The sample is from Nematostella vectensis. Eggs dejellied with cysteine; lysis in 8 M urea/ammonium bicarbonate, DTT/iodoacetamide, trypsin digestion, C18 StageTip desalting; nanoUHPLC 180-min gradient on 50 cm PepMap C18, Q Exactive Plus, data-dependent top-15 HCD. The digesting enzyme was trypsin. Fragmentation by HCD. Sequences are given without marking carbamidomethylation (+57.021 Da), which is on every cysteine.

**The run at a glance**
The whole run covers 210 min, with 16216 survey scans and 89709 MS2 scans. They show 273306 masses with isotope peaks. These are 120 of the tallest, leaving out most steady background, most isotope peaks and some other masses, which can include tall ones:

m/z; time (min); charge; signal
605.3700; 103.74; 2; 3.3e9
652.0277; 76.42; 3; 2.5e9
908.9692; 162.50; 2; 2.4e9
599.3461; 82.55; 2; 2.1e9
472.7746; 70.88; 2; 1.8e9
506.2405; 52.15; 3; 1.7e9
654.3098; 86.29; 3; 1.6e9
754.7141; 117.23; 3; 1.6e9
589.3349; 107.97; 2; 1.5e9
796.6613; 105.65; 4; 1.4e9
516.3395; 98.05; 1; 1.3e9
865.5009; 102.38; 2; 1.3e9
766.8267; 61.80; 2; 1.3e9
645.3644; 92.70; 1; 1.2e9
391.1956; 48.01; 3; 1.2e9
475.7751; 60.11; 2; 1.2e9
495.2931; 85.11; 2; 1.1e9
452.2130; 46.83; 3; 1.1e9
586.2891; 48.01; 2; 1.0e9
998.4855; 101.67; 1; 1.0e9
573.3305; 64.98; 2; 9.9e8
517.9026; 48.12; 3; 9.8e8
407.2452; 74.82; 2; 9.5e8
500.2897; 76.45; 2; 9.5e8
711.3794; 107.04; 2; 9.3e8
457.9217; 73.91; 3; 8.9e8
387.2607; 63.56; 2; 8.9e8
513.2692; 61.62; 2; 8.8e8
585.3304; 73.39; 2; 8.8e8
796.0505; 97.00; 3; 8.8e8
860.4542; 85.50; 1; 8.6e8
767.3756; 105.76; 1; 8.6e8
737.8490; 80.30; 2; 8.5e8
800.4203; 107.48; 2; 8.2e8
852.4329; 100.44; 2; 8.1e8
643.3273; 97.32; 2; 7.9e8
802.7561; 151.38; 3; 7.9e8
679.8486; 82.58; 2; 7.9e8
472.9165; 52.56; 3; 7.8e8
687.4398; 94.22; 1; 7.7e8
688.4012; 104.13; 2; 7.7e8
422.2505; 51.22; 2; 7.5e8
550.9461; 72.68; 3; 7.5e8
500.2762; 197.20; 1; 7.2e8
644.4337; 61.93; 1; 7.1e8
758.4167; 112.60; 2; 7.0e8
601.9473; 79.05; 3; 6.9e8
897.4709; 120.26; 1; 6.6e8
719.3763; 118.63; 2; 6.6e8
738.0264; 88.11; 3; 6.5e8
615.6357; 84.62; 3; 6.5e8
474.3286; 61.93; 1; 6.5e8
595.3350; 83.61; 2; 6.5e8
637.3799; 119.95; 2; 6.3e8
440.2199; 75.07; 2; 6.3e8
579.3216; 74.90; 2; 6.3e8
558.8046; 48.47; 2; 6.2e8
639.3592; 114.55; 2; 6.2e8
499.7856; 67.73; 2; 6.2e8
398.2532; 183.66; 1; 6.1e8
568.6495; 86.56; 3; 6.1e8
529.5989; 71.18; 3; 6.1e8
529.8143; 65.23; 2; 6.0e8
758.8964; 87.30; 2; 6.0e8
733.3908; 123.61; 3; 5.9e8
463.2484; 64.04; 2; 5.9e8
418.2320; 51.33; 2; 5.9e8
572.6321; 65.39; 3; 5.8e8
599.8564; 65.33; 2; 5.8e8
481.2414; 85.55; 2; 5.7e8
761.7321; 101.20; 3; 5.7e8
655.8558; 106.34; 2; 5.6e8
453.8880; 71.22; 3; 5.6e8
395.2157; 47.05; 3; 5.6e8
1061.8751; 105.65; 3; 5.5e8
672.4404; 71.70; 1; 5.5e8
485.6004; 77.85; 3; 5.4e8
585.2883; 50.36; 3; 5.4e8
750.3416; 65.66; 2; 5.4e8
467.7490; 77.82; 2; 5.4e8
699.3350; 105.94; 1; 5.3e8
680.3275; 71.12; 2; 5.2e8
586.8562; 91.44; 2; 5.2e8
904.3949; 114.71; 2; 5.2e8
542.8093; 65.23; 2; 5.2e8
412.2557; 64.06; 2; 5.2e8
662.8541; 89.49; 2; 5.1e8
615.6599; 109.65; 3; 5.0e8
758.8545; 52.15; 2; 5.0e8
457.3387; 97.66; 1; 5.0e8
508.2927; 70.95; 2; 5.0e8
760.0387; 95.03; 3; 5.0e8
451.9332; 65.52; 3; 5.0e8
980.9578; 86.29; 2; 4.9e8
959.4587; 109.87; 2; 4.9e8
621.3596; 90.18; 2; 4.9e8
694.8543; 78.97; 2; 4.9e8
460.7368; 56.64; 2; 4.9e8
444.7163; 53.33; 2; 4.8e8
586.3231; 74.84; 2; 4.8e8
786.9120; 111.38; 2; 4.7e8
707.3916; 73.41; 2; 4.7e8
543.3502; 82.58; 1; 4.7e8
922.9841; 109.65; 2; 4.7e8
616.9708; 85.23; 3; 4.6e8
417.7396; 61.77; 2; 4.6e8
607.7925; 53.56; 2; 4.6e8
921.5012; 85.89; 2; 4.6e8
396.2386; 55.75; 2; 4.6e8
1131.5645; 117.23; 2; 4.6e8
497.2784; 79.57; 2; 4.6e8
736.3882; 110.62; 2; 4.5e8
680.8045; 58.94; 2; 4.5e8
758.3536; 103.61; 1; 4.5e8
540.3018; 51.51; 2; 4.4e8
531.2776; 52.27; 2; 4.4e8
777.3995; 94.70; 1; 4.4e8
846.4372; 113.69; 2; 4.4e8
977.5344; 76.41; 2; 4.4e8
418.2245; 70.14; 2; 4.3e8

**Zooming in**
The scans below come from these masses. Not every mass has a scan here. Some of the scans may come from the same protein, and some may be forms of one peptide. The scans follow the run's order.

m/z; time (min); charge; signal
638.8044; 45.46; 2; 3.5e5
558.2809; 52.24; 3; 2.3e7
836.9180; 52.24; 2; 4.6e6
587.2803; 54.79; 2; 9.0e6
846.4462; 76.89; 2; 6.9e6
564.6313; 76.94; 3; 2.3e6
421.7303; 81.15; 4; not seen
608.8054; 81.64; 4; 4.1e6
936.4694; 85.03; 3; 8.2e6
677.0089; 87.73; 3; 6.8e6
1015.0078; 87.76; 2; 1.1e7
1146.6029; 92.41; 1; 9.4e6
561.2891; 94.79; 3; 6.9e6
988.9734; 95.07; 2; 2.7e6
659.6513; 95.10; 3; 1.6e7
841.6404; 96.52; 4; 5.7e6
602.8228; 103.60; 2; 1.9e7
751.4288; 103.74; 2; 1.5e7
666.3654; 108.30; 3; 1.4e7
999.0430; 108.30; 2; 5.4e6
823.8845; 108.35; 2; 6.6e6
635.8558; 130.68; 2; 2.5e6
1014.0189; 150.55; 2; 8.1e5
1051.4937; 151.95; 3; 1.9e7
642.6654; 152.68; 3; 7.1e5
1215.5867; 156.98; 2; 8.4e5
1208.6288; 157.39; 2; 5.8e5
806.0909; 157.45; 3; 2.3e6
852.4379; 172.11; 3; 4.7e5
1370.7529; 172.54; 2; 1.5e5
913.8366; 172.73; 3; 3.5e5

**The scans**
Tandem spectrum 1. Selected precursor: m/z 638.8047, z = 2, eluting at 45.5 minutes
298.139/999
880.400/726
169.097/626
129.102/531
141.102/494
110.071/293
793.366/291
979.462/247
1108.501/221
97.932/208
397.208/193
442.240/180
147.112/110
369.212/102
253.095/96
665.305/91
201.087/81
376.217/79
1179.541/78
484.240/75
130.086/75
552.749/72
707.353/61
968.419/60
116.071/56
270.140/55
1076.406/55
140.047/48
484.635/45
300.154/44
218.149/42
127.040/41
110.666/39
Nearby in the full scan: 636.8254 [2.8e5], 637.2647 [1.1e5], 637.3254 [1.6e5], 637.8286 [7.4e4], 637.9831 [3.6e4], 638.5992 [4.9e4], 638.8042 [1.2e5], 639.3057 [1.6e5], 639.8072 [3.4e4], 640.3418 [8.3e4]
Candidates, best first: {"PAEVSGASSDASAK": 0.99}
Protein: ethanolamine-phosphate cytidylyltransferase (NEMVEDRAFT_v1g175500, A7SY83)
Interpreted peaks:
129.102,y1-18
130.086,y1-17
141.102,a2
147.112,y1
169.097,b2
201.087,internal AE
218.149,y2
270.140,a3
298.139,b3
300.154,internal AEV
369.212,a4
376.217,y4
397.208,b4
484.240,b5
665.305,y7
793.366,y9
880.400,y10
979.462,y11
1108.501,y12
1179.541,y13

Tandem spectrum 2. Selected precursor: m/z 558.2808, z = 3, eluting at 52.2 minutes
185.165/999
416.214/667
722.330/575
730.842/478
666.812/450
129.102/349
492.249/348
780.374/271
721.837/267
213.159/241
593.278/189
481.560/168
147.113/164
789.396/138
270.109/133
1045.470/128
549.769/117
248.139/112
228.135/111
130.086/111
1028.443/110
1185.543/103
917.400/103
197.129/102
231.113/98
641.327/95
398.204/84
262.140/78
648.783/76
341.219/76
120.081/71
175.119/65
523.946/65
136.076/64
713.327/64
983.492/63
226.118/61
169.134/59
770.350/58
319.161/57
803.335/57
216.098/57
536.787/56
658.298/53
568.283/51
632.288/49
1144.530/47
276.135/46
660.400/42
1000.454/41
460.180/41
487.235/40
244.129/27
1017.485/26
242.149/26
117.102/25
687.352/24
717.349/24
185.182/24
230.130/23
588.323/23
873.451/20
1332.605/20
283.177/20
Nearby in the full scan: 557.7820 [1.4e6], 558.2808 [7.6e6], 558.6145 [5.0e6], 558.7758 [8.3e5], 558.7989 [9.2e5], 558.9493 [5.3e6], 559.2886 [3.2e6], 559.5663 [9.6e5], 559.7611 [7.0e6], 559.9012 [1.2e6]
Candidates, best first: {"IVQFSDGREPQPGDK": 0.99}
Protein: ethanolamine-phosphate cytidylyltransferase (NEMVEDRAFT_v1g175500, A7SY83)
Interpreted peaks:
120.081,imm. F
129.102,y1-18
130.086,y1-17
147.113,y1
185.165,a2
213.159,b2
226.118,internal PQ
228.135,internal VQ
244.129,y2-18
248.139,internal QF-28
262.140,y2
270.109,internal PGD
276.135,internal QF
319.161,y3
341.219,b3
398.204,y4-18
416.214,y4
492.249,y9^2+
593.278,y11^2+
641.327,y6
658.298,y12-17^2+
666.812,y12^2+
721.837,y13-18^2+
722.330,y13-17^2+
730.842,y13^2+
780.374,y14^2+
983.492,y9
1185.543,y11
1332.605,y12

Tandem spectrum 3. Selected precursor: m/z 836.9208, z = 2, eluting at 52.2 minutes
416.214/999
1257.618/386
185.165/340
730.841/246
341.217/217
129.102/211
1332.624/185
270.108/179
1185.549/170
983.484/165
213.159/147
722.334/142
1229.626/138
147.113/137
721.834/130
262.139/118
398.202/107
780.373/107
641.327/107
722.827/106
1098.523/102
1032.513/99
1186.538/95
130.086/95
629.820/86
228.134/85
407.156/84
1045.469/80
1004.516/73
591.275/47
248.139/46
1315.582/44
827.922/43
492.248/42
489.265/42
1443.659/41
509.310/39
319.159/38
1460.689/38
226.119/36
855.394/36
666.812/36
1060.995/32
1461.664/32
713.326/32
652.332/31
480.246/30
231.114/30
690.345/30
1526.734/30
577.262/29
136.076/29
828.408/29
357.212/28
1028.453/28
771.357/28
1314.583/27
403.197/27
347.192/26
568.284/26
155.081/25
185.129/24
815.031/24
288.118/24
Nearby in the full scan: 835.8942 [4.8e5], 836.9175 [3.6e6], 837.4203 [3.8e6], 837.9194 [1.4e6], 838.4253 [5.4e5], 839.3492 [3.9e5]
Same neutral mass as scan 2, in a different charge state and at about the same time. Shared peaks include scan 2's y6, y9, y9^2+, y11, y12, y12^2+, y13^2+ and y14^2+.
Candidates, best first: {"IVQFSDGREPQPGDK": 0.99}
Protein: ethanolamine-phosphate cytidylyltransferase (NEMVEDRAFT_v1g175500, A7SY83)
Interpreted peaks:
129.102,y1-18
130.086,y1-17
147.113,y1
155.081,internal PG
185.165,a2
213.159,b2
226.119,internal PQ
228.134,internal VQ
262.139,y2
270.108,internal PGD
319.159,y3
341.217,b3
398.202,y4-18
407.156,internal FSDG
416.214,y4
492.248,y9^2+
641.327,y6
666.812,y12^2+
690.345,b6
721.834,y13-18^2+
722.334,y13-17^2+
730.841,y13^2+
771.357,y14-18^2+
780.373,y14^2+
827.922,precursor-18^2+
828.408,precursor-17^2+
983.484,y9
1004.516,a9
1032.513,b9
1098.523,y10
1185.549,y11
1229.626,a11
1257.618,b11
1315.582,y12-17
1332.624,y12
1443.659,y13-17
1460.689,y13
1526.734,b14

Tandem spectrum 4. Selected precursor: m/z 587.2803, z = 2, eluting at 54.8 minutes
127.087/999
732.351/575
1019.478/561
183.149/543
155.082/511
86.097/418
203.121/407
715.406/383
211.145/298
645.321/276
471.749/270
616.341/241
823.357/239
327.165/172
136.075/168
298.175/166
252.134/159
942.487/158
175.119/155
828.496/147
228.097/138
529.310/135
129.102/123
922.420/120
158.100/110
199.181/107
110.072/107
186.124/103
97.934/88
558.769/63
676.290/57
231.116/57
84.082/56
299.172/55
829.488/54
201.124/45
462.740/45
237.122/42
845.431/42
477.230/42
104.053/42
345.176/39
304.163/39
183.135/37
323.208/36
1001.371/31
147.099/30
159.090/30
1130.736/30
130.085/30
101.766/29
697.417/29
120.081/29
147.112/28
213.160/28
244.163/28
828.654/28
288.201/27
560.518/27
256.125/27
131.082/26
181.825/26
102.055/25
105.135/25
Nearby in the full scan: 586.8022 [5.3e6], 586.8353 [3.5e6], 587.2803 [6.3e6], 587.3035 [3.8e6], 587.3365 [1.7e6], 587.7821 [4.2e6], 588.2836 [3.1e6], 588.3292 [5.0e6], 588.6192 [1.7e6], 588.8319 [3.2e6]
Candidates, best first: {"GPPVFNEEER": 0.99}
Protein: ethanolamine-phosphate cytidylyltransferase (NEMVEDRAFT_v1g175500, A7SY83)
Interpreted peaks:
102.055,imm. E
120.081,imm. F
127.087,a2
155.082,b2
175.119,y1
252.134,b3
304.163,y2
558.769,y9^2+
676.290,y5
823.357,y6
922.420,y7
1019.478,y8

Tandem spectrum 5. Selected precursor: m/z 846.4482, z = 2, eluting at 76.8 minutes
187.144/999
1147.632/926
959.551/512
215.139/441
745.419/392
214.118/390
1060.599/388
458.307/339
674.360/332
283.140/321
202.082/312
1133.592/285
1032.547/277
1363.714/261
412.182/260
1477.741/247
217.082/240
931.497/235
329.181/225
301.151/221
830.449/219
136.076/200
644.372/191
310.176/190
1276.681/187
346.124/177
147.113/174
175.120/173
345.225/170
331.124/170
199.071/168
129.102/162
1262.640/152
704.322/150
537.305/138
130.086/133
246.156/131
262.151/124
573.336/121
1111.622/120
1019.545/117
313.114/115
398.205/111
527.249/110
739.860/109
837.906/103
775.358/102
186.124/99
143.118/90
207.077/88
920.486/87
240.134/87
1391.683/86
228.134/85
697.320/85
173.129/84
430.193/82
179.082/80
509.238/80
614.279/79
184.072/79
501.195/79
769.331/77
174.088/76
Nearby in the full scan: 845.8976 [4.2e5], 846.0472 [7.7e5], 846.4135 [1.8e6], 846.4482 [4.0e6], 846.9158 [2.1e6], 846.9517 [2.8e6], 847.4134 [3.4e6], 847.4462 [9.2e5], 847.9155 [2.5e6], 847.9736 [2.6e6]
Candidates, best first: {"TINSESTITTADIVAR": 0.99}
Protein: ethanolamine-phosphate cytidylyltransferase (NEMVEDRAFT_v1g175500, A7SY83)
Interpreted peaks:
174.088,internal NS-28
175.120,y1
184.072,internal NS-18
187.144,a2
199.071,internal SE-18
202.082,internal NS
215.139,b2
217.082,internal SE
228.134,internal IN
246.156,y2
313.114,internal NSE-18
329.181,b3
331.124,internal NSE
345.225,y3
398.205,b4-18
458.307,y4
527.249,b5-18
573.336,y5
614.279,b6-18
644.372,y6
745.419,y7
959.551,y9
1060.599,y10
1147.632,y11
1276.681,y12
1363.714,y13
1477.741,y14

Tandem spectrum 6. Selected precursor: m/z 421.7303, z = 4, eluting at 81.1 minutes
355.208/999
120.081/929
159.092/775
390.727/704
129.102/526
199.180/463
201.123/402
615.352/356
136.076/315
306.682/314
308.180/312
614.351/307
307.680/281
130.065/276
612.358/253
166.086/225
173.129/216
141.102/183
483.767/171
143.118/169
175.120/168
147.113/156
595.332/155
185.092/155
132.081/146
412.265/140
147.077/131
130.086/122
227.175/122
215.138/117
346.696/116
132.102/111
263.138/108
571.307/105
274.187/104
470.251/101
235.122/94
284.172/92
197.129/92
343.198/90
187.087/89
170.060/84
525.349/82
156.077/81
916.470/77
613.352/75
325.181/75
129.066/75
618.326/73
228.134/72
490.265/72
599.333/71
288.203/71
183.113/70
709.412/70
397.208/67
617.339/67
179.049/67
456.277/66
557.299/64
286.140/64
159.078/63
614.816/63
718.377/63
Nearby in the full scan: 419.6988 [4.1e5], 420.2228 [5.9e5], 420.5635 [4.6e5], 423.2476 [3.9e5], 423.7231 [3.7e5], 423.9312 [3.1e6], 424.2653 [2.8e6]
Candidates, best first: {"DIKVDFWAPPSRPR": 0.99}
Protein: Peptidase M14 domain-containing protein (NEMVEDRAFT_v1g87987, A7RNM7)
Interpreted peaks:
120.081,imm. F
159.092,imm. W
175.120,y1
185.092,internal PS
201.123,a2
306.682,y5^2+
343.198,internal KVD
346.696,y6-17^2+
355.208,y6^2+
390.727,y7^2+
456.277,b4
483.767,y8^2+
490.265,internal KVDF
557.299,y9^2+
571.307,b5
595.332,y5-17
612.358,y5
614.816,y10^2+
709.412,y6
718.377,b6

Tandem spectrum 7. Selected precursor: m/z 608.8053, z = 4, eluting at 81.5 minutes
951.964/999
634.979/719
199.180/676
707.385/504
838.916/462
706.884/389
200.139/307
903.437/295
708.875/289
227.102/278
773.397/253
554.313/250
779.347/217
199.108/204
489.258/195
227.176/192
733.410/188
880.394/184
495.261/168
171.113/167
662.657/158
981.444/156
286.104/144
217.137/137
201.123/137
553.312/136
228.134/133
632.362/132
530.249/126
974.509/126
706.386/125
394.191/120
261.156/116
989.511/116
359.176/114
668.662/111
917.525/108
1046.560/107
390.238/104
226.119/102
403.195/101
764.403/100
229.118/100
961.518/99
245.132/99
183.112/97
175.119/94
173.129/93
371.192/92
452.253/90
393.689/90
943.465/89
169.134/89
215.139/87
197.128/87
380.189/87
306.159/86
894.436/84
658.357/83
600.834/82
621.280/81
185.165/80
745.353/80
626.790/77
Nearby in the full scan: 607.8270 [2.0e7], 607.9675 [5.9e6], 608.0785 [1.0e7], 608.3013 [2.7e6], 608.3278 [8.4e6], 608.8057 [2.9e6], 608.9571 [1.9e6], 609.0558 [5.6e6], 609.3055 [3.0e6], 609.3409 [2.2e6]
Candidates, best first: {"LIDSTPEMESEIEKEREQIR": 0.90}
Protein: ATP synthase-coupling factor 6, mitochondrial (NEMVEDRAFT_v1g248032, A7SY16)
Interpreted peaks:
175.119,y1
199.180,a2
227.176,b2
371.192,internal EQI
600.834,y9^2+
634.979,y15^3+
668.662,y16^3+
708.875,y11^2+
773.397,y12^2+
838.916,y13^2+
894.436,y14-18^2+
903.437,y14^2+
951.964,y15^2+

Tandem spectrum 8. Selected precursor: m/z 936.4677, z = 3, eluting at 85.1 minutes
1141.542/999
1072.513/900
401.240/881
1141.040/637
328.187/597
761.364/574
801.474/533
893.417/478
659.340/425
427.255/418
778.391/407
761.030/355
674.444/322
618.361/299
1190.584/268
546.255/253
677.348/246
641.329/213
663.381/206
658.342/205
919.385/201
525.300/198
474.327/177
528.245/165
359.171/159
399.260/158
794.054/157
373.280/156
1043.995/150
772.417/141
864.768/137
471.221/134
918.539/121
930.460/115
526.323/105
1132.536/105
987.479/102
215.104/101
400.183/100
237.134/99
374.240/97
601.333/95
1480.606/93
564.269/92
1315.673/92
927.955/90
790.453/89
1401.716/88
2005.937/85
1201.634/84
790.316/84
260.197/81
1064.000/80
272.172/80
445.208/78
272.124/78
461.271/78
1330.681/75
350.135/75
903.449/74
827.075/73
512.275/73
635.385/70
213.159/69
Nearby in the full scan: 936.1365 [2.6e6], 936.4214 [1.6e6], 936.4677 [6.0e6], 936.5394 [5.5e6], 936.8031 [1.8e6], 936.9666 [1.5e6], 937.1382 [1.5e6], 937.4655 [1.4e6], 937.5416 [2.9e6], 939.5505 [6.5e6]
Candidates, best first: {"VDLVVHGNTPVMNDVNGEDPYRIPR at M+1": 0.90}
Protein: ethanolamine-phosphate cytidylyltransferase (NEMVEDRAFT_v1g175500, A7SY83)
Interpreted peaks:
213.159,internal LV
215.104,b2
237.134,internal VH
272.172,y2
328.187,b3
399.260,a4
400.183,internal VNGE
401.240,y6^2+
427.255,b4
526.323,b5
635.385,a6
658.342,y11^2+
663.381,b6
801.474,y6
827.075,y22^3+
864.768,y23^3+
930.460,precursor-17^3+
1043.995,y18^2+
1064.000,y19-17^2+
1072.513,y19^2+
1132.536,y20-17^2+
1141.040,y20^2+
1141.542,y20^2+ M+1
1190.584,y21^2+
1315.673,y11
2005.937,b19

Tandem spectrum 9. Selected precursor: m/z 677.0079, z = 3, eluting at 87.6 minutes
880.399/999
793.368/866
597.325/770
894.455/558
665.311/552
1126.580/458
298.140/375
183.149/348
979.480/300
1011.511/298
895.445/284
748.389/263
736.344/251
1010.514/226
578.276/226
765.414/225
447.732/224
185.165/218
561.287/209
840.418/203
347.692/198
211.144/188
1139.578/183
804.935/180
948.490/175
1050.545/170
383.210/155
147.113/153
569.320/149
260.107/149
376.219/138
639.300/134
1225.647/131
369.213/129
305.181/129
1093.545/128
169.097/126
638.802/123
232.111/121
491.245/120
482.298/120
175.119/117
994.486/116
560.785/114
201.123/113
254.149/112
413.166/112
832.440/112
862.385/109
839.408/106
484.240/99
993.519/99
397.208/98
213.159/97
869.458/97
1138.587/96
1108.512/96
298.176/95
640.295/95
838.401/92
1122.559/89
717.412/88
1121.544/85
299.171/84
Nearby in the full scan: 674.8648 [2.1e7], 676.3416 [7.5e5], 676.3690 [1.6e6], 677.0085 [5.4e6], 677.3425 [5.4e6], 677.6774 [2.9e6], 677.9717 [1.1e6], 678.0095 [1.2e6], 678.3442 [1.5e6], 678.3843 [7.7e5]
Against scan 1, the neutral mass is about 752.41 Da heavier. Recurring here: that scan's y1, y4, y7, y9, y10 and y12. Shifted by that mass: scan 1's b3 to 1050.545 (b11 here).
Candidates, best first: {"GVPISALDPAEVSGASSDASAK": 0.99}
Protein: ethanolamine-phosphate cytidylyltransferase (NEMVEDRAFT_v1g175500, A7SY83)
Interpreted peaks:
147.113,y1
201.123,y2-17
254.149,b3
298.140,internal PAE
298.176,internal PIS
305.181,y3
369.213,internal PISA
376.219,y4
397.208,internal ALDP
413.166,internal DPAE
482.298,internal PISAL
484.240,internal PAEVS
491.245,y5
578.276,y6
597.325,internal PISALD
638.802,y14^2+
639.300,y14^2+ M+1
665.311,y7
736.344,y8
793.368,y9
862.385,y10-18
880.399,y10
1050.545,b11
1108.512,y12

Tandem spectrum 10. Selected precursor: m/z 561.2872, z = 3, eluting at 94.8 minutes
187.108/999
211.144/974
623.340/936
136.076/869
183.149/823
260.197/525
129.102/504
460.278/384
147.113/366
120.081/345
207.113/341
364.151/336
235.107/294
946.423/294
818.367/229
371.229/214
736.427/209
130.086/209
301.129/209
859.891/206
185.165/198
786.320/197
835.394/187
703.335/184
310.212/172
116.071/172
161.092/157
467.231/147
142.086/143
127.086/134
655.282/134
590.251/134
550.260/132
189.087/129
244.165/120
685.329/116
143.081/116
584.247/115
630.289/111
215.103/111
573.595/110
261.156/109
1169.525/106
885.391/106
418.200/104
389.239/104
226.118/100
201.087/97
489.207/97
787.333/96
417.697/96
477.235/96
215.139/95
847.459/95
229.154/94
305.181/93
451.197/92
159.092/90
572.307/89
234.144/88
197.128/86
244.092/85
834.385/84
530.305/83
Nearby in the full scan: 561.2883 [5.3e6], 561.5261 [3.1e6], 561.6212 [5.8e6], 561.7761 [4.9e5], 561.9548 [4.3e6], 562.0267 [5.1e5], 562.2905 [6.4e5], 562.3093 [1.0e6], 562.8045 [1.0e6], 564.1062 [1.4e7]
Candidates, best first: {"STYHTLDQIYAELK": 0.99}
Protein: Peptidase M14 domain-containing protein (NEMVEDRAFT_v1g87987, A7RNM7)
Interpreted peaks:
129.102,y1-18
130.086,y1-17
136.076,imm. Y
147.113,y1
161.092,a2
189.087,b2
260.197,y2
364.151,internal YAE
371.229,y3-18
389.239,y3
460.278,y4
477.235,internal IYAE
489.207,b4
590.251,b5
623.340,y5
685.329,b6-18
703.335,b6
736.427,y6
818.367,b7
847.459,y7-17
946.423,b8

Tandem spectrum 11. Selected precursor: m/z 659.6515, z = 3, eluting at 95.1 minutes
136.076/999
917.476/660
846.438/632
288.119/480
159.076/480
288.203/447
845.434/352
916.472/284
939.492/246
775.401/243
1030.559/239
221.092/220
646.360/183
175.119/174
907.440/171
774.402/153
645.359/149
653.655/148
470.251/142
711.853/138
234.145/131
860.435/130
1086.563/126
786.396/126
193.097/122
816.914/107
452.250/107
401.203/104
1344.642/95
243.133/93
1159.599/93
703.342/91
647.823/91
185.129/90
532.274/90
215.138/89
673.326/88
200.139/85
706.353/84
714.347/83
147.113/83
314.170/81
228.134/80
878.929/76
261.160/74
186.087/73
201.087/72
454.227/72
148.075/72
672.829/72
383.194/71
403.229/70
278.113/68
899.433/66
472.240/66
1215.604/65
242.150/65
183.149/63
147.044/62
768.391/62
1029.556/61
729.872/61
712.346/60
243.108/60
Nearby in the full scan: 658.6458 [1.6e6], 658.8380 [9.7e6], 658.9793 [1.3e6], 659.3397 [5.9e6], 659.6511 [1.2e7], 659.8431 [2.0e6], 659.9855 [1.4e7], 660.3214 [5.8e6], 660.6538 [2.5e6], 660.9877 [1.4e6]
Candidates, best first: {"YGGQNLEEFPKFDFASK": 0.99}
Protein: ATP synthase-coupling factor 6, mitochondrial (NEMVEDRAFT_v1g248032, A7SY16)
Interpreted peaks:
136.076,imm. Y
147.113,y1
193.097,a2
221.092,b2
234.145,y2
243.108,internal GGQ
278.113,b3
452.250,y4
470.251,y8^2+
672.829,y11^2+
673.326,y11^2+ M+1
706.353,internal PKFDFA
714.347,y6
786.396,y13^2+
878.929,y15^2+
907.440,y16^2+
939.492,y8
1086.563,y9
1215.604,y10
1344.642,y11

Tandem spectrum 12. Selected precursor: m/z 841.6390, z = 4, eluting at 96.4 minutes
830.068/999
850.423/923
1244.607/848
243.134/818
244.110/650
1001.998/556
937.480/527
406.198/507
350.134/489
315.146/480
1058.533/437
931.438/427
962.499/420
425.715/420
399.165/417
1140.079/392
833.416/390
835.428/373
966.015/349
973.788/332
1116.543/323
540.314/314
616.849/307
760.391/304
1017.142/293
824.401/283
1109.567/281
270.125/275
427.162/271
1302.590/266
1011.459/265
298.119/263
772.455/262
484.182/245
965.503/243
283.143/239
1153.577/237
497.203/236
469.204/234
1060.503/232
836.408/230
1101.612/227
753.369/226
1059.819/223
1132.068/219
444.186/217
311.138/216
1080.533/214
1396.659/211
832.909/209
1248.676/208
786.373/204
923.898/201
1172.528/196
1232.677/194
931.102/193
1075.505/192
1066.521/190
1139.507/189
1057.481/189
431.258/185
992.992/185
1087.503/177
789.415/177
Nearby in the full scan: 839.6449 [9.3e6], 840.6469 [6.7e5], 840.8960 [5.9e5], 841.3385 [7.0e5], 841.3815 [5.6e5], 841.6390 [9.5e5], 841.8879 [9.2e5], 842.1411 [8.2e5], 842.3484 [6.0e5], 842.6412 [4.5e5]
Candidates, best first: {"WGAEGASTDPCADDYRGPHAFSEIEIVNVAK at M+1": 0.40}
Protein: Peptidase M14 domain-containing protein (NEMVEDRAFT_v1g87987, A7RNM7), if the peptide is right
Interpreted peaks:
244.110,b2
315.146,b3
431.258,y4
444.186,b4
772.455,y7
830.068,y22^3+
931.102,y25^3+
931.438,y25^3+ M+1
965.503,y17^2+
973.788,y27^3+
1080.533,y19^2+
1101.612,y10
1244.607,y22^2+
1248.676,y11

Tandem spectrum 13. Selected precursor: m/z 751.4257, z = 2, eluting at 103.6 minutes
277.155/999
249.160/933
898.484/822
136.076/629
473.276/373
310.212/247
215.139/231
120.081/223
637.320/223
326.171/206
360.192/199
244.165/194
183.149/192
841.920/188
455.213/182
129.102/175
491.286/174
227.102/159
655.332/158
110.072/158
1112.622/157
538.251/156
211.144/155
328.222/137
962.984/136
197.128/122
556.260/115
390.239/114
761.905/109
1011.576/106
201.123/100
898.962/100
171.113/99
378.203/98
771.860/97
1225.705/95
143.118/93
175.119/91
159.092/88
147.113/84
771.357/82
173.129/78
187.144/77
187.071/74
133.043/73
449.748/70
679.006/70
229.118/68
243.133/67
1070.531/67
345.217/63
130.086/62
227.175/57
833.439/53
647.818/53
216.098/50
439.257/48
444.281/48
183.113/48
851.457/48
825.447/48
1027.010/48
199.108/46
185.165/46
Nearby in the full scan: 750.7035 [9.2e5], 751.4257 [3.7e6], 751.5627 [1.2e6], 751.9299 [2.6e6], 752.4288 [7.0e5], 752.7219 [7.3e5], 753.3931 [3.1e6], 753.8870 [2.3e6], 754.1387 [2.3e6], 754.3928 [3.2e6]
Candidates, best first: {"IYITLPEVETVPK": 0.90}
Protein: Calcyclin-binding protein (NEMVEDRAFT_v1g166897, A7S627)
Interpreted peaks:
129.102,y1-18
130.086,y1-17
136.076,imm. Y
147.113,y1
173.129,internal TV-28
183.113,internal TV-18
183.149,internal LP-28
187.144,internal IT-28
197.128,internal VP
199.108,internal PE-28
201.123,internal TV
211.144,internal LP
215.139,internal IT
227.102,internal PE
229.118,internal EV
244.165,y2
249.160,a2
277.155,b2
310.212,internal ITL-18
326.171,internal PEV
328.222,internal ITL
360.192,internal YIT-18
378.203,internal YIT
390.239,b3
439.257,internal LPEV
444.281,y4
449.748,y8^2+
455.213,internal PEVE
473.276,b4-18
491.286,b4
556.260,internal PEVET
655.332,internal PEVETV
898.484,y8
1011.576,y9
1112.622,y10
1225.705,y11

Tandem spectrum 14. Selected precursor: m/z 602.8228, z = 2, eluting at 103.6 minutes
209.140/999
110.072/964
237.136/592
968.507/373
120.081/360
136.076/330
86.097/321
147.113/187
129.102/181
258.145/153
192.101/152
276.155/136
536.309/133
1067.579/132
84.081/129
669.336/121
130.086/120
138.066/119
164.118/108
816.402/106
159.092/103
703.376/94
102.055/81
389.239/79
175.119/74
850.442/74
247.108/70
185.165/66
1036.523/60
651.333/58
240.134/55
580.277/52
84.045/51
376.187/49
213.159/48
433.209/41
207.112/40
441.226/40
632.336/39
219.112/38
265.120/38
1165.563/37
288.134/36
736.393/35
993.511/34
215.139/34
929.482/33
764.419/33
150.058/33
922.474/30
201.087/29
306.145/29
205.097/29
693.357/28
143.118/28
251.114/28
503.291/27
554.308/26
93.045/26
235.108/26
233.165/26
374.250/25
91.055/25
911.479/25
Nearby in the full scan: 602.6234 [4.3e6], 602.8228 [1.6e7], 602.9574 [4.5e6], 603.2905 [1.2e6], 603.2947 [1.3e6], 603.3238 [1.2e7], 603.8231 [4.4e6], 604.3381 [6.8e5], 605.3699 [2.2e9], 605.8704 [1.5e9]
Candidates, best first: {"HVGFLDFLEK": 0.99}
Protein: ethanolamine-phosphate cytidylyltransferase (NEMVEDRAFT_v1g175500, A7SY83)
Interpreted peaks:
84.045,imm. E-18
84.081,imm. K-17
86.097,imm. L/I
102.055,imm. E
110.072,imm. H
120.081,imm. F
129.102,y1-18
130.086,y1-17
147.113,y1
205.097,internal GF
209.140,a2
237.136,b2
258.145,y2-18
276.155,y2
376.187,internal FLD
389.239,y3
433.209,internal GFLD
441.226,b4
536.309,y4
554.308,b5
651.333,y5
669.336,b6
764.419,y6
816.402,b7
911.479,y7
929.482,b8
968.507,y8
1067.579,y9

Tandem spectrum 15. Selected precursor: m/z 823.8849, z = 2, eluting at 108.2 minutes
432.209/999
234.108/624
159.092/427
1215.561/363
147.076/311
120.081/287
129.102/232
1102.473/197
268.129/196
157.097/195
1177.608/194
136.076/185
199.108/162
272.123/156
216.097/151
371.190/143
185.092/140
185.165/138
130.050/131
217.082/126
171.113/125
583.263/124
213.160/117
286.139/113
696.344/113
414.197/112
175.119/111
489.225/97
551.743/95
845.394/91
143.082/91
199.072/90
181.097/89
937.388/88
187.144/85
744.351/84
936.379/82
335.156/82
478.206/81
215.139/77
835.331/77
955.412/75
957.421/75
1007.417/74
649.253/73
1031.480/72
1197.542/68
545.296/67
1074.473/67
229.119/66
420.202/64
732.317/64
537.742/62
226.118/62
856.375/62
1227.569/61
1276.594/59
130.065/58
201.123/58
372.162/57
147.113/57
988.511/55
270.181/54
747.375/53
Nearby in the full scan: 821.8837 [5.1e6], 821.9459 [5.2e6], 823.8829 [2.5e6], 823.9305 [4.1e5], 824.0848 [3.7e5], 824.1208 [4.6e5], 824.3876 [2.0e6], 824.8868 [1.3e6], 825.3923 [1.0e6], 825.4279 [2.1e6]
Candidates, best first: {"SPWTCVSHFLPTSQ": 0.99}
Protein: ethanolamine-phosphate cytidylyltransferase (NEMVEDRAFT_v1g175500, A7SY83)
Interpreted peaks:
120.081,imm. F
130.050,y1-17
147.076,y1
157.097,a2
159.092,imm. W
171.113,internal PT-28
181.097,internal PT-18
185.092,b2
199.108,internal PT
216.097,y2-18
217.082,y2-17
234.108,y2
268.129,internal PTS-18
286.139,internal PTS
335.156,y3
414.197,y4-18
432.209,y4
478.206,b8^2+
545.296,y5
551.743,b9^2+
955.412,b8
1102.473,b9
1197.542,b10-18
1215.561,b10
1276.594,y11

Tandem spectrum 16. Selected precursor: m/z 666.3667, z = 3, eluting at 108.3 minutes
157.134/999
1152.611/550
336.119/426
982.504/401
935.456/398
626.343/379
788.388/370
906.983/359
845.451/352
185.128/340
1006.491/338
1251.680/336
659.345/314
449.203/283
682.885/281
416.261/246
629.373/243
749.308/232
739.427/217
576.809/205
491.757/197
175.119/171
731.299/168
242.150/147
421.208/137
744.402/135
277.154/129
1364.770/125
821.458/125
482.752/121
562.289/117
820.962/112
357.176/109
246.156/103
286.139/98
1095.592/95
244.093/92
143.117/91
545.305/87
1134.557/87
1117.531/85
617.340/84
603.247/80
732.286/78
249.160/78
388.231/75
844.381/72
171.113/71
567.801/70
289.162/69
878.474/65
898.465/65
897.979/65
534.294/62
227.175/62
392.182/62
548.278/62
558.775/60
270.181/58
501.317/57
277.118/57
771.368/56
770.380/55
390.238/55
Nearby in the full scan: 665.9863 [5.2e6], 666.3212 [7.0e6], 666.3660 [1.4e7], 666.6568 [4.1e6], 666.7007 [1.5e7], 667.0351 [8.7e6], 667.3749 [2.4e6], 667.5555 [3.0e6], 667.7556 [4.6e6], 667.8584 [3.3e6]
Candidates, best first: {"ALGDYLIVGLHTDQIVNR": 0.99}
Protein: ethanolamine-phosphate cytidylyltransferase (NEMVEDRAFT_v1g175500, A7SY83)
Interpreted peaks:
143.117,internal LG-28
157.134,a2
171.113,internal LG
175.119,y1
185.128,b2
227.175,internal LI
242.150,b3
244.093,internal DQ
249.160,internal YL-28
270.181,internal IVG
277.154,internal YL
286.139,internal LGD
289.162,y2
336.119,internal GDY
357.176,b4
388.231,y3
390.238,internal YLI
392.182,internal DYL
449.203,internal LGDY
482.752,y8-18^2+
491.757,y8^2+
501.317,y4
567.801,y10-18^2+
576.809,y10^2+
617.340,y11-18^2+
626.343,y11^2+
629.373,y5
682.885,y12^2+
739.427,y13^2+
744.402,y6
820.962,y14^2+
821.458,y14^2+ M+1
845.451,y7
878.474,y15^2+
897.979,y16-18^2+
898.465,y16-17^2+
906.983,y16^2+
982.504,y8
1095.592,y9
1152.611,y10
1251.680,y11
1364.770,y12

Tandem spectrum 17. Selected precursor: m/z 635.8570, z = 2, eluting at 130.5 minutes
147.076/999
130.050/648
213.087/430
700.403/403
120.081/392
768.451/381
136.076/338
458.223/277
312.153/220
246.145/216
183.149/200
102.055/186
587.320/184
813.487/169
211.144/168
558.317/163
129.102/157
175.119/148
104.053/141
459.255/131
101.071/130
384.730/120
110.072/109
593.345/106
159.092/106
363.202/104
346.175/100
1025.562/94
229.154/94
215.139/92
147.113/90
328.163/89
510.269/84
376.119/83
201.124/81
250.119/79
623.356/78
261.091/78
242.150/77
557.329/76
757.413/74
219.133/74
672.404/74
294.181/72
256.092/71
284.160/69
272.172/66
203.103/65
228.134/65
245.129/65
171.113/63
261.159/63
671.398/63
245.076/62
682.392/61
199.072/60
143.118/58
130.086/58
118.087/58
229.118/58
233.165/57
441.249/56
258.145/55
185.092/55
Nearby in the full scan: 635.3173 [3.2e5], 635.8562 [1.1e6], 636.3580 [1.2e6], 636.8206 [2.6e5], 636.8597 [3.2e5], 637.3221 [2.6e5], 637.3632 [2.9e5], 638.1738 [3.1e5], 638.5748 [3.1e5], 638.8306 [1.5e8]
Candidates, best first: {"IPFTLQIPDVQ": 0.98}
Protein: Peptidase M14 domain-containing protein (NEMVEDRAFT_v1g87987, A7RNM7)
Interpreted peaks:
101.071,imm. Q
120.081,imm. F
130.050,y1-17
147.076,y1
183.149,a2
185.092,internal PD-28
211.144,b2
213.087,internal PD
215.139,internal TL
228.134,y2-18
229.118,y2-17
242.150,internal LQ
245.129,internal PF
246.145,y2
312.153,internal PDV
328.163,internal PFT-18
346.175,internal PFT
441.249,b4-18
458.223,y4
459.255,b4
587.320,internal PFTLQ
672.404,a6
682.392,b6-18
700.403,b6
813.487,b7
1025.562,b9

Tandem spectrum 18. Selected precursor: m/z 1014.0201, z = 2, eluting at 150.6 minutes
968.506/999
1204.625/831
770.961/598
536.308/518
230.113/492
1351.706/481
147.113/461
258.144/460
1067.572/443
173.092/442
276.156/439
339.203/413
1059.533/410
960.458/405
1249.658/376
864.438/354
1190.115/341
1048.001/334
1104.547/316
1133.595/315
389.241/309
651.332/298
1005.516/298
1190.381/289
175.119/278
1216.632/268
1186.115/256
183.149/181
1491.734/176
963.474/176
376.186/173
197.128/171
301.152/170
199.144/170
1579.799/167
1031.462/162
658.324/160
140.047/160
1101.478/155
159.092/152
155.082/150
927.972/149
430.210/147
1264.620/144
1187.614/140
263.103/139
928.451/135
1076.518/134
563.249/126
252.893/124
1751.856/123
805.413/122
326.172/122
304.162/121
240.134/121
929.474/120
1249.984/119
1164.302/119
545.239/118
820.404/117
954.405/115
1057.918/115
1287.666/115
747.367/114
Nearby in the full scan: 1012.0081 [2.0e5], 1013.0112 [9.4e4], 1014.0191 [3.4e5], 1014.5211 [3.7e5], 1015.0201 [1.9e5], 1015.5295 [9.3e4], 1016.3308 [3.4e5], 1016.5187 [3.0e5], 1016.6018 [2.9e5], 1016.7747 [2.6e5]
Compared with scan 14, the neutral mass is about 822.39 Da heavier. The peaks in common include that scan's y1, y2, y3, y4, y5, y8 and y9. Shifted by that mass: scan 14's b2 to 1059.533 (b10 here), b6 to 1491.734 (b14 here), b8 to 1751.856 (b16 here).
Candidates, best first: {"TAGAFDLFHVGFLDFLEK": 0.99}
Protein: ethanolamine-phosphate cytidylyltransferase (NEMVEDRAFT_v1g175500, A7SY83)
Interpreted peaks:
147.113,y1
155.082,b2-18
173.092,b2
230.113,b3
258.144,y2-18
263.103,internal FD
276.156,y2
301.152,b4
376.186,internal FDL
389.241,y3
430.210,b5-18
536.308,y4
545.239,b6-18
563.249,b6
651.332,y5
658.324,b7-18
927.972,y16^2+
960.458,b9
963.474,y17^2+
968.506,y8
1005.516,precursor-17^2+
1059.533,b10
1067.572,y9
1187.614,y10-17
1204.625,y10
1351.706,y11
1491.734,b14
1579.799,y13
1751.856,b16

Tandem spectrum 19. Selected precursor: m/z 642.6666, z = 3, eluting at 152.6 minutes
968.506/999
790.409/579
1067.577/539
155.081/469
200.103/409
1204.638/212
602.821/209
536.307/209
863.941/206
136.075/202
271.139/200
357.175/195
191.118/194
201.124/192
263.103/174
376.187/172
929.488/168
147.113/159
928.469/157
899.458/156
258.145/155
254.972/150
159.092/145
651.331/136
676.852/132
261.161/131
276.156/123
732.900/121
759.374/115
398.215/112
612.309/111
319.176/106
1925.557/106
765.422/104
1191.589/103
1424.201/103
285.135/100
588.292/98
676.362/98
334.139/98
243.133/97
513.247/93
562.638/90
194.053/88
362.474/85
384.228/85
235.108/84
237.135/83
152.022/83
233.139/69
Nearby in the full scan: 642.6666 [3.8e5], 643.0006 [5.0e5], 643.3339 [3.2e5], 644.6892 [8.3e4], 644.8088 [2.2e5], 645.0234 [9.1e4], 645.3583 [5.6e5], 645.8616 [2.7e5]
Relative to scan 18, this peptide measures about 101.05 Da lighter. Recurring here: that scan's y1, y2, y4, y5, y8, y9 and y10. Moved by the same mass: scan 18's b4 to 200.103 (b3 here).
Candidates, best first: {"AGAFDLFHVGFLDFLEK": 0.99}
Protein: ethanolamine-phosphate cytidylyltransferase (NEMVEDRAFT_v1g175500, A7SY83)
Interpreted peaks:
147.113,y1
200.103,b3
235.108,internal FD-28
237.135,internal HV
243.133,internal LE
258.145,y2-18
261.161,internal LF
263.103,internal FD
276.156,y2
285.135,internal FH
334.139,internal AFD
376.187,internal FDL
398.215,internal LFH
513.247,internal DLFH
536.307,y4
602.821,y10^2+
651.331,y5
676.362,y11^2+
732.900,y12^2+
790.409,y13^2+
863.941,y14^2+
899.458,y15^2+
968.506,y8
1067.577,y9
1204.638,y10

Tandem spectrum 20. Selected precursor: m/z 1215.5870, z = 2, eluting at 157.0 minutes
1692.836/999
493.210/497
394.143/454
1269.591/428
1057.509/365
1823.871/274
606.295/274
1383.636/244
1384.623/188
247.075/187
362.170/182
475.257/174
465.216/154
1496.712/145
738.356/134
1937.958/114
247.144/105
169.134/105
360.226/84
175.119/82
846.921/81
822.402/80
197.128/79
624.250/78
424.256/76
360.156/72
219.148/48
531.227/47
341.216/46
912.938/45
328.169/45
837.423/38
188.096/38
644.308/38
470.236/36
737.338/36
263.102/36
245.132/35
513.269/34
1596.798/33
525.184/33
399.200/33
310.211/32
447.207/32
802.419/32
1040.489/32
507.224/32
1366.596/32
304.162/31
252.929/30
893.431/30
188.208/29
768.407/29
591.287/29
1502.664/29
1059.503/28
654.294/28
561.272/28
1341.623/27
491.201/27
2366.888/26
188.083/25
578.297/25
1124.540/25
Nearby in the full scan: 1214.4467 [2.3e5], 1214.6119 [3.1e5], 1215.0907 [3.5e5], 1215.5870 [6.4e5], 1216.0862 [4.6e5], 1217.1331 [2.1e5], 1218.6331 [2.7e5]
Candidates, best first: {"MDFVIMPVLNPDGYVFTWER at M+1": 0.99}
Protein: Peptidase M14 domain-containing protein (NEMVEDRAFT_v1g87987, A7RNM7)
Interpreted peaks:
169.134,internal PV-28
175.119,y1
197.128,internal PV
219.148,internal FV-28
245.132,internal IM
247.075,b2
247.144,internal FV
263.102,internal DF
304.162,y2
310.211,internal PVL
328.169,internal MPV
360.226,internal FVI
362.170,internal DFV
394.143,b3
424.256,internal PVLN
465.216,a4
475.257,internal DFVI
493.210,b4
578.297,a5
591.287,y4
606.295,b5
737.338,b6
738.356,y5
837.423,y6
846.921,y14^2+
1040.489,y8-17
1057.509,y8
1269.591,y10
1366.596,y11-17
1383.636,y11
1496.712,y12
1692.836,y14
1823.871,y15

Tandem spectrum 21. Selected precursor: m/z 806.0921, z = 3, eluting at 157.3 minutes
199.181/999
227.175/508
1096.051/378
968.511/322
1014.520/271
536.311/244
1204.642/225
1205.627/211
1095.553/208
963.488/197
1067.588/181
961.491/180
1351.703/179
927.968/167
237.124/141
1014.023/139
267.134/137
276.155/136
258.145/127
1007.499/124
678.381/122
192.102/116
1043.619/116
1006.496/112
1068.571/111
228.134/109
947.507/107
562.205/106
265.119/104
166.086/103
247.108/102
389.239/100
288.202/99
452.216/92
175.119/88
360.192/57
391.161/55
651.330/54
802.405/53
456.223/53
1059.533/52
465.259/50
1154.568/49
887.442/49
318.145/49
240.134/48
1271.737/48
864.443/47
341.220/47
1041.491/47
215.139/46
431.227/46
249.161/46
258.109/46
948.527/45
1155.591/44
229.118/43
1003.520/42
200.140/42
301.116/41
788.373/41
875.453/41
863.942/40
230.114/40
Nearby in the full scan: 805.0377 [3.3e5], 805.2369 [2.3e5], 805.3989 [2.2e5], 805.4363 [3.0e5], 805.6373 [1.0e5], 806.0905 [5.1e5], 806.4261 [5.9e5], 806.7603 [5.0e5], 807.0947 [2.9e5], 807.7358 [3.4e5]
Against scan 18, this peptide measures about 389.23 Da heavier. The peaks in common include scan 18's y4, y5, y8, y9, y10, y11, y16^2+ and y17^2+.
Candidates, best first: {"IIYTAGAFDLFHVGFLDFLEK": 0.99}
Protein: ethanolamine-phosphate cytidylyltransferase (NEMVEDRAFT_v1g175500, A7SY83)
Interpreted peaks:
199.181,a2
227.175,b2
229.118,internal DL
230.114,internal TAG
237.124,internal YT-28
247.108,internal YT-18
258.145,y2-18
265.119,internal YT
276.155,y2
389.239,y3
391.161,internal GAFD
536.311,y4
651.330,y5
863.942,y14^2+
864.443,y14^2+ M+1
927.968,y16^2+
963.488,y17^2+
968.511,y8
1014.023,y18^2+
1014.520,b18^2+
1067.588,y9
1095.553,y19^2+
1096.051,y19^2+ M+1
1204.642,y10
1351.703,y11

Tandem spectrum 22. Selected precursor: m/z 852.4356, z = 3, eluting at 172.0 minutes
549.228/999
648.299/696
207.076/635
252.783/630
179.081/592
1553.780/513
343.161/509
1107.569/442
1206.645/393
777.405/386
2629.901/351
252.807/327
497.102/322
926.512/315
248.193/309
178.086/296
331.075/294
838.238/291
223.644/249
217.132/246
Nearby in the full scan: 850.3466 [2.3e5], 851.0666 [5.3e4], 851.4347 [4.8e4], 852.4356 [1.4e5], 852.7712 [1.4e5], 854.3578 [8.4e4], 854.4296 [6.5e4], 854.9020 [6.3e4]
Candidates, best first: {"[Carbamyl]-YVDQVIIGAPYSVSQELIDQFK": 0.40}
Protein: ethanolamine-phosphate cytidylyltransferase (NEMVEDRAFT_v1g175500, A7SY83), if the peptide is right
Interpreted peaks:
179.081,a1
207.076,b1
343.161,internal VDQ
549.228,b4
648.299,b5
777.405,y13^2+
1107.569,y9
1206.645,y10
1553.780,y13

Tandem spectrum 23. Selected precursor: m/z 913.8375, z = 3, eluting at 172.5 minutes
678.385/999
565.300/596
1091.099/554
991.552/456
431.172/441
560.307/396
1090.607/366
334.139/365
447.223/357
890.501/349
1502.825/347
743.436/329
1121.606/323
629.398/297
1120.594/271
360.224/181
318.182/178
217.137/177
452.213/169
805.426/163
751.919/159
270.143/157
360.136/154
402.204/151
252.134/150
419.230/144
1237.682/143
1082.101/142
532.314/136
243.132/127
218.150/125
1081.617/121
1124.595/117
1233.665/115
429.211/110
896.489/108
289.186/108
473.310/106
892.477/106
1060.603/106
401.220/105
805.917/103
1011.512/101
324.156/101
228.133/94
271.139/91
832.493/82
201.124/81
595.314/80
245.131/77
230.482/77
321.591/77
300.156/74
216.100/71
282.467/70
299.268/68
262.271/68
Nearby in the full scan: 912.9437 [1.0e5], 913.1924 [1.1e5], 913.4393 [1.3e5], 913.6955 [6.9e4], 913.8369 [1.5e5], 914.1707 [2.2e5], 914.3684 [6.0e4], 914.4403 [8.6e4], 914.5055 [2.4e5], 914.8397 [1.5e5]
Candidates, best first: {"EGFLLPPEQIIPTALETFNGVIAAAK": 0.99}
Protein: Peptidase M14 domain-containing protein (NEMVEDRAFT_v1g87987, A7RNM7)
Interpreted peaks:
201.124,y2-17
218.150,y2
243.132,internal LE
252.134,internal PTA-18
270.143,internal PTA
271.139,internal NGV
289.186,y3
318.182,internal GFL
324.156,internal PPE
334.139,b3
360.224,y4
419.230,a4
429.211,b4-18
447.223,b4
452.213,internal PPEQ
473.310,y5
532.314,a5
560.307,b5
565.300,internal PPEQI
629.398,y7
678.385,internal PPEQII
743.436,y8
751.919,y15^2+
890.501,y9
991.552,y10
1011.512,b9
1082.101,y21-17^2+
1090.607,y21^2+
1120.594,y11
1121.606,y11 M+1
1124.595,b10
1233.665,y12
1237.682,b11
1502.825,y15

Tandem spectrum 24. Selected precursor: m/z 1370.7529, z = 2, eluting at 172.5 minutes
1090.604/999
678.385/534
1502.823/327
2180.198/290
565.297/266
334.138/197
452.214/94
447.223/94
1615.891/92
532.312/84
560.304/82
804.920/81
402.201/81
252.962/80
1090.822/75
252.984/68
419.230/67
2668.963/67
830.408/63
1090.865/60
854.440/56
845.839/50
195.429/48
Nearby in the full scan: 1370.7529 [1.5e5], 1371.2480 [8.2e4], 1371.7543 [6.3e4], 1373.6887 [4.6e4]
Candidates, best first: {"EGFLLPPEQIIPTALETFNGVIAAAK at M+1": 0.60}
Protein: Peptidase M14 domain-containing protein (NEMVEDRAFT_v1g87987, A7RNM7), if the peptide is right
Interpreted peaks:
334.138,b3
419.230,a4
447.223,b4
452.214,internal PPEQ
532.312,a5
560.304,b5
565.297,internal PPEQI
678.385,internal PPEQII
1090.604,y21^2+
1502.823,y15
1615.891,y16
2180.198,y21

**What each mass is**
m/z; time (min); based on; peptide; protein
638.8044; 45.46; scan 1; PAEVSGASSDASAK; ethanolamine-phosphate cytidylyltransferase (A7SY83)
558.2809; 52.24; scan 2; IVQFSDGREPQPGDK; ethanolamine-phosphate cytidylyltransferase (A7SY83)
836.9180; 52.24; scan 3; IVQFSDGREPQPGDK; ethanolamine-phosphate cytidylyltransferase (A7SY83)
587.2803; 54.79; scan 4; GPPVFNEEER; ethanolamine-phosphate cytidylyltransferase (A7SY83)
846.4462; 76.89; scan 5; TINSESTITTADIVAR; ethanolamine-phosphate cytidylyltransferase (A7SY83)
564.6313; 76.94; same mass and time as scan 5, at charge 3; TINSESTITTADIVAR; ethanolamine-phosphate cytidylyltransferase (A7SY83)
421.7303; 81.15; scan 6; DIKVDFWAPPSRPR; Peptidase M14 domain-containing protein (A7RNM7)
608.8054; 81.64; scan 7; LIDSTPEMESEIEKEREQIR; ATP synthase-coupling factor 6, mitochondrial (A7SY16)
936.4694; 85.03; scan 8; VDLVVHGNTPVMNDVNGEDPYRIPR at M+1; ethanolamine-phosphate cytidylyltransferase (A7SY83)
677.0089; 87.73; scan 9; GVPISALDPAEVSGASSDASAK; ethanolamine-phosphate cytidylyltransferase (A7SY83)
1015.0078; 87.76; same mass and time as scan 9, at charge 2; GVPISALDPAEVSGASSDASAK; ethanolamine-phosphate cytidylyltransferase (A7SY83)
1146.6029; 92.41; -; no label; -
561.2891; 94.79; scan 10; STYHTLDQIYAELK; Peptidase M14 domain-containing protein (A7RNM7)
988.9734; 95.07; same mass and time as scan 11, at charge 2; YGGQNLEEFPKFDFASK; ATP synthase-coupling factor 6, mitochondrial (A7SY16)
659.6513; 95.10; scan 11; YGGQNLEEFPKFDFASK; ATP synthase-coupling factor 6, mitochondrial (A7SY16)
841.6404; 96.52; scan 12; WGAEGASTDPCADDYRGPHAFSEIEIVNVAK at M+1 (only a guess); Peptidase M14 domain-containing protein (A7RNM7), if the peptide is right
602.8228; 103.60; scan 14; HVGFLDFLEK; ethanolamine-phosphate cytidylyltransferase (A7SY83)
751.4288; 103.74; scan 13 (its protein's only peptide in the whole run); IYITLPEVETVPK; Calcyclin-binding protein (A7S627) (rests on one peptide)
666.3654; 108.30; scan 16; ALGDYLIVGLHTDQIVNR; ethanolamine-phosphate cytidylyltransferase (A7SY83)
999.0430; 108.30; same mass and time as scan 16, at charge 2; ALGDYLIVGLHTDQIVNR; ethanolamine-phosphate cytidylyltransferase (A7SY83)
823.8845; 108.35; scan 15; SPWTCVSHFLPTSQ; ethanolamine-phosphate cytidylyltransferase (A7SY83)
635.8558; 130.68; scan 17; IPFTLQIPDVQ; Peptidase M14 domain-containing protein (A7RNM7)
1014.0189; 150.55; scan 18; TAGAFDLFHVGFLDFLEK; ethanolamine-phosphate cytidylyltransferase (A7SY83)
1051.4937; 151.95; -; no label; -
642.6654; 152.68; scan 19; AGAFDLFHVGFLDFLEK; ethanolamine-phosphate cytidylyltransferase (A7SY83)
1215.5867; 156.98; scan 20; MDFVIMPVLNPDGYVFTWER at M+1; Peptidase M14 domain-containing protein (A7RNM7)
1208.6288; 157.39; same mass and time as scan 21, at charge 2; IIYTAGAFDLFHVGFLDFLEK; ethanolamine-phosphate cytidylyltransferase (A7SY83)
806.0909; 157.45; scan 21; IIYTAGAFDLFHVGFLDFLEK; ethanolamine-phosphate cytidylyltransferase (A7SY83)
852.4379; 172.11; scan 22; [Carbamyl]-YVDQVIIGAPYSVSQELIDQFK (only a guess); ethanolamine-phosphate cytidylyltransferase (A7SY83), if the peptide is right
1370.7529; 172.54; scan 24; EGFLLPPEQIIPTALETFNGVIAAAK at M+1 (uncertain); Peptidase M14 domain-containing protein (A7RNM7), if the peptide is right
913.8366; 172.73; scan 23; EGFLLPPEQIIPTALETFNGVIAAAK; Peptidase M14 domain-containing protein (A7RNM7)

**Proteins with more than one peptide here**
- Scans 1, 2, 3, 4, 5, 8, 9, 14, 15, 16, 18, 19 and 21: 12 peptides of ethanolamine-phosphate cytidylyltransferase (NEMVEDRAFT_v1g175500, A7SY83). These scans cover residues 57-66, 154-189, 191-226, 229-246, 291-315 and 322-337 of its 373 residues. Scan 22 may belong here too.
- Scans 6, 10, 17, 20 and 23: 5 peptides of Peptidase M14 domain-containing protein (NEMVEDRAFT_v1g87987, A7RNM7). These scans cover residues 25-38, 62-72, 92-105, 188-207 and 365-390 of its 394 residues. Scans 12 and 24 may belong here too.
- Scans 7 and 11: 2 peptides of ATP synthase-coupling factor 6, mitochondrial (NEMVEDRAFT_v1g248032, A7SY16). These scans cover residues 63-82 and 85-101 of its 102 residues.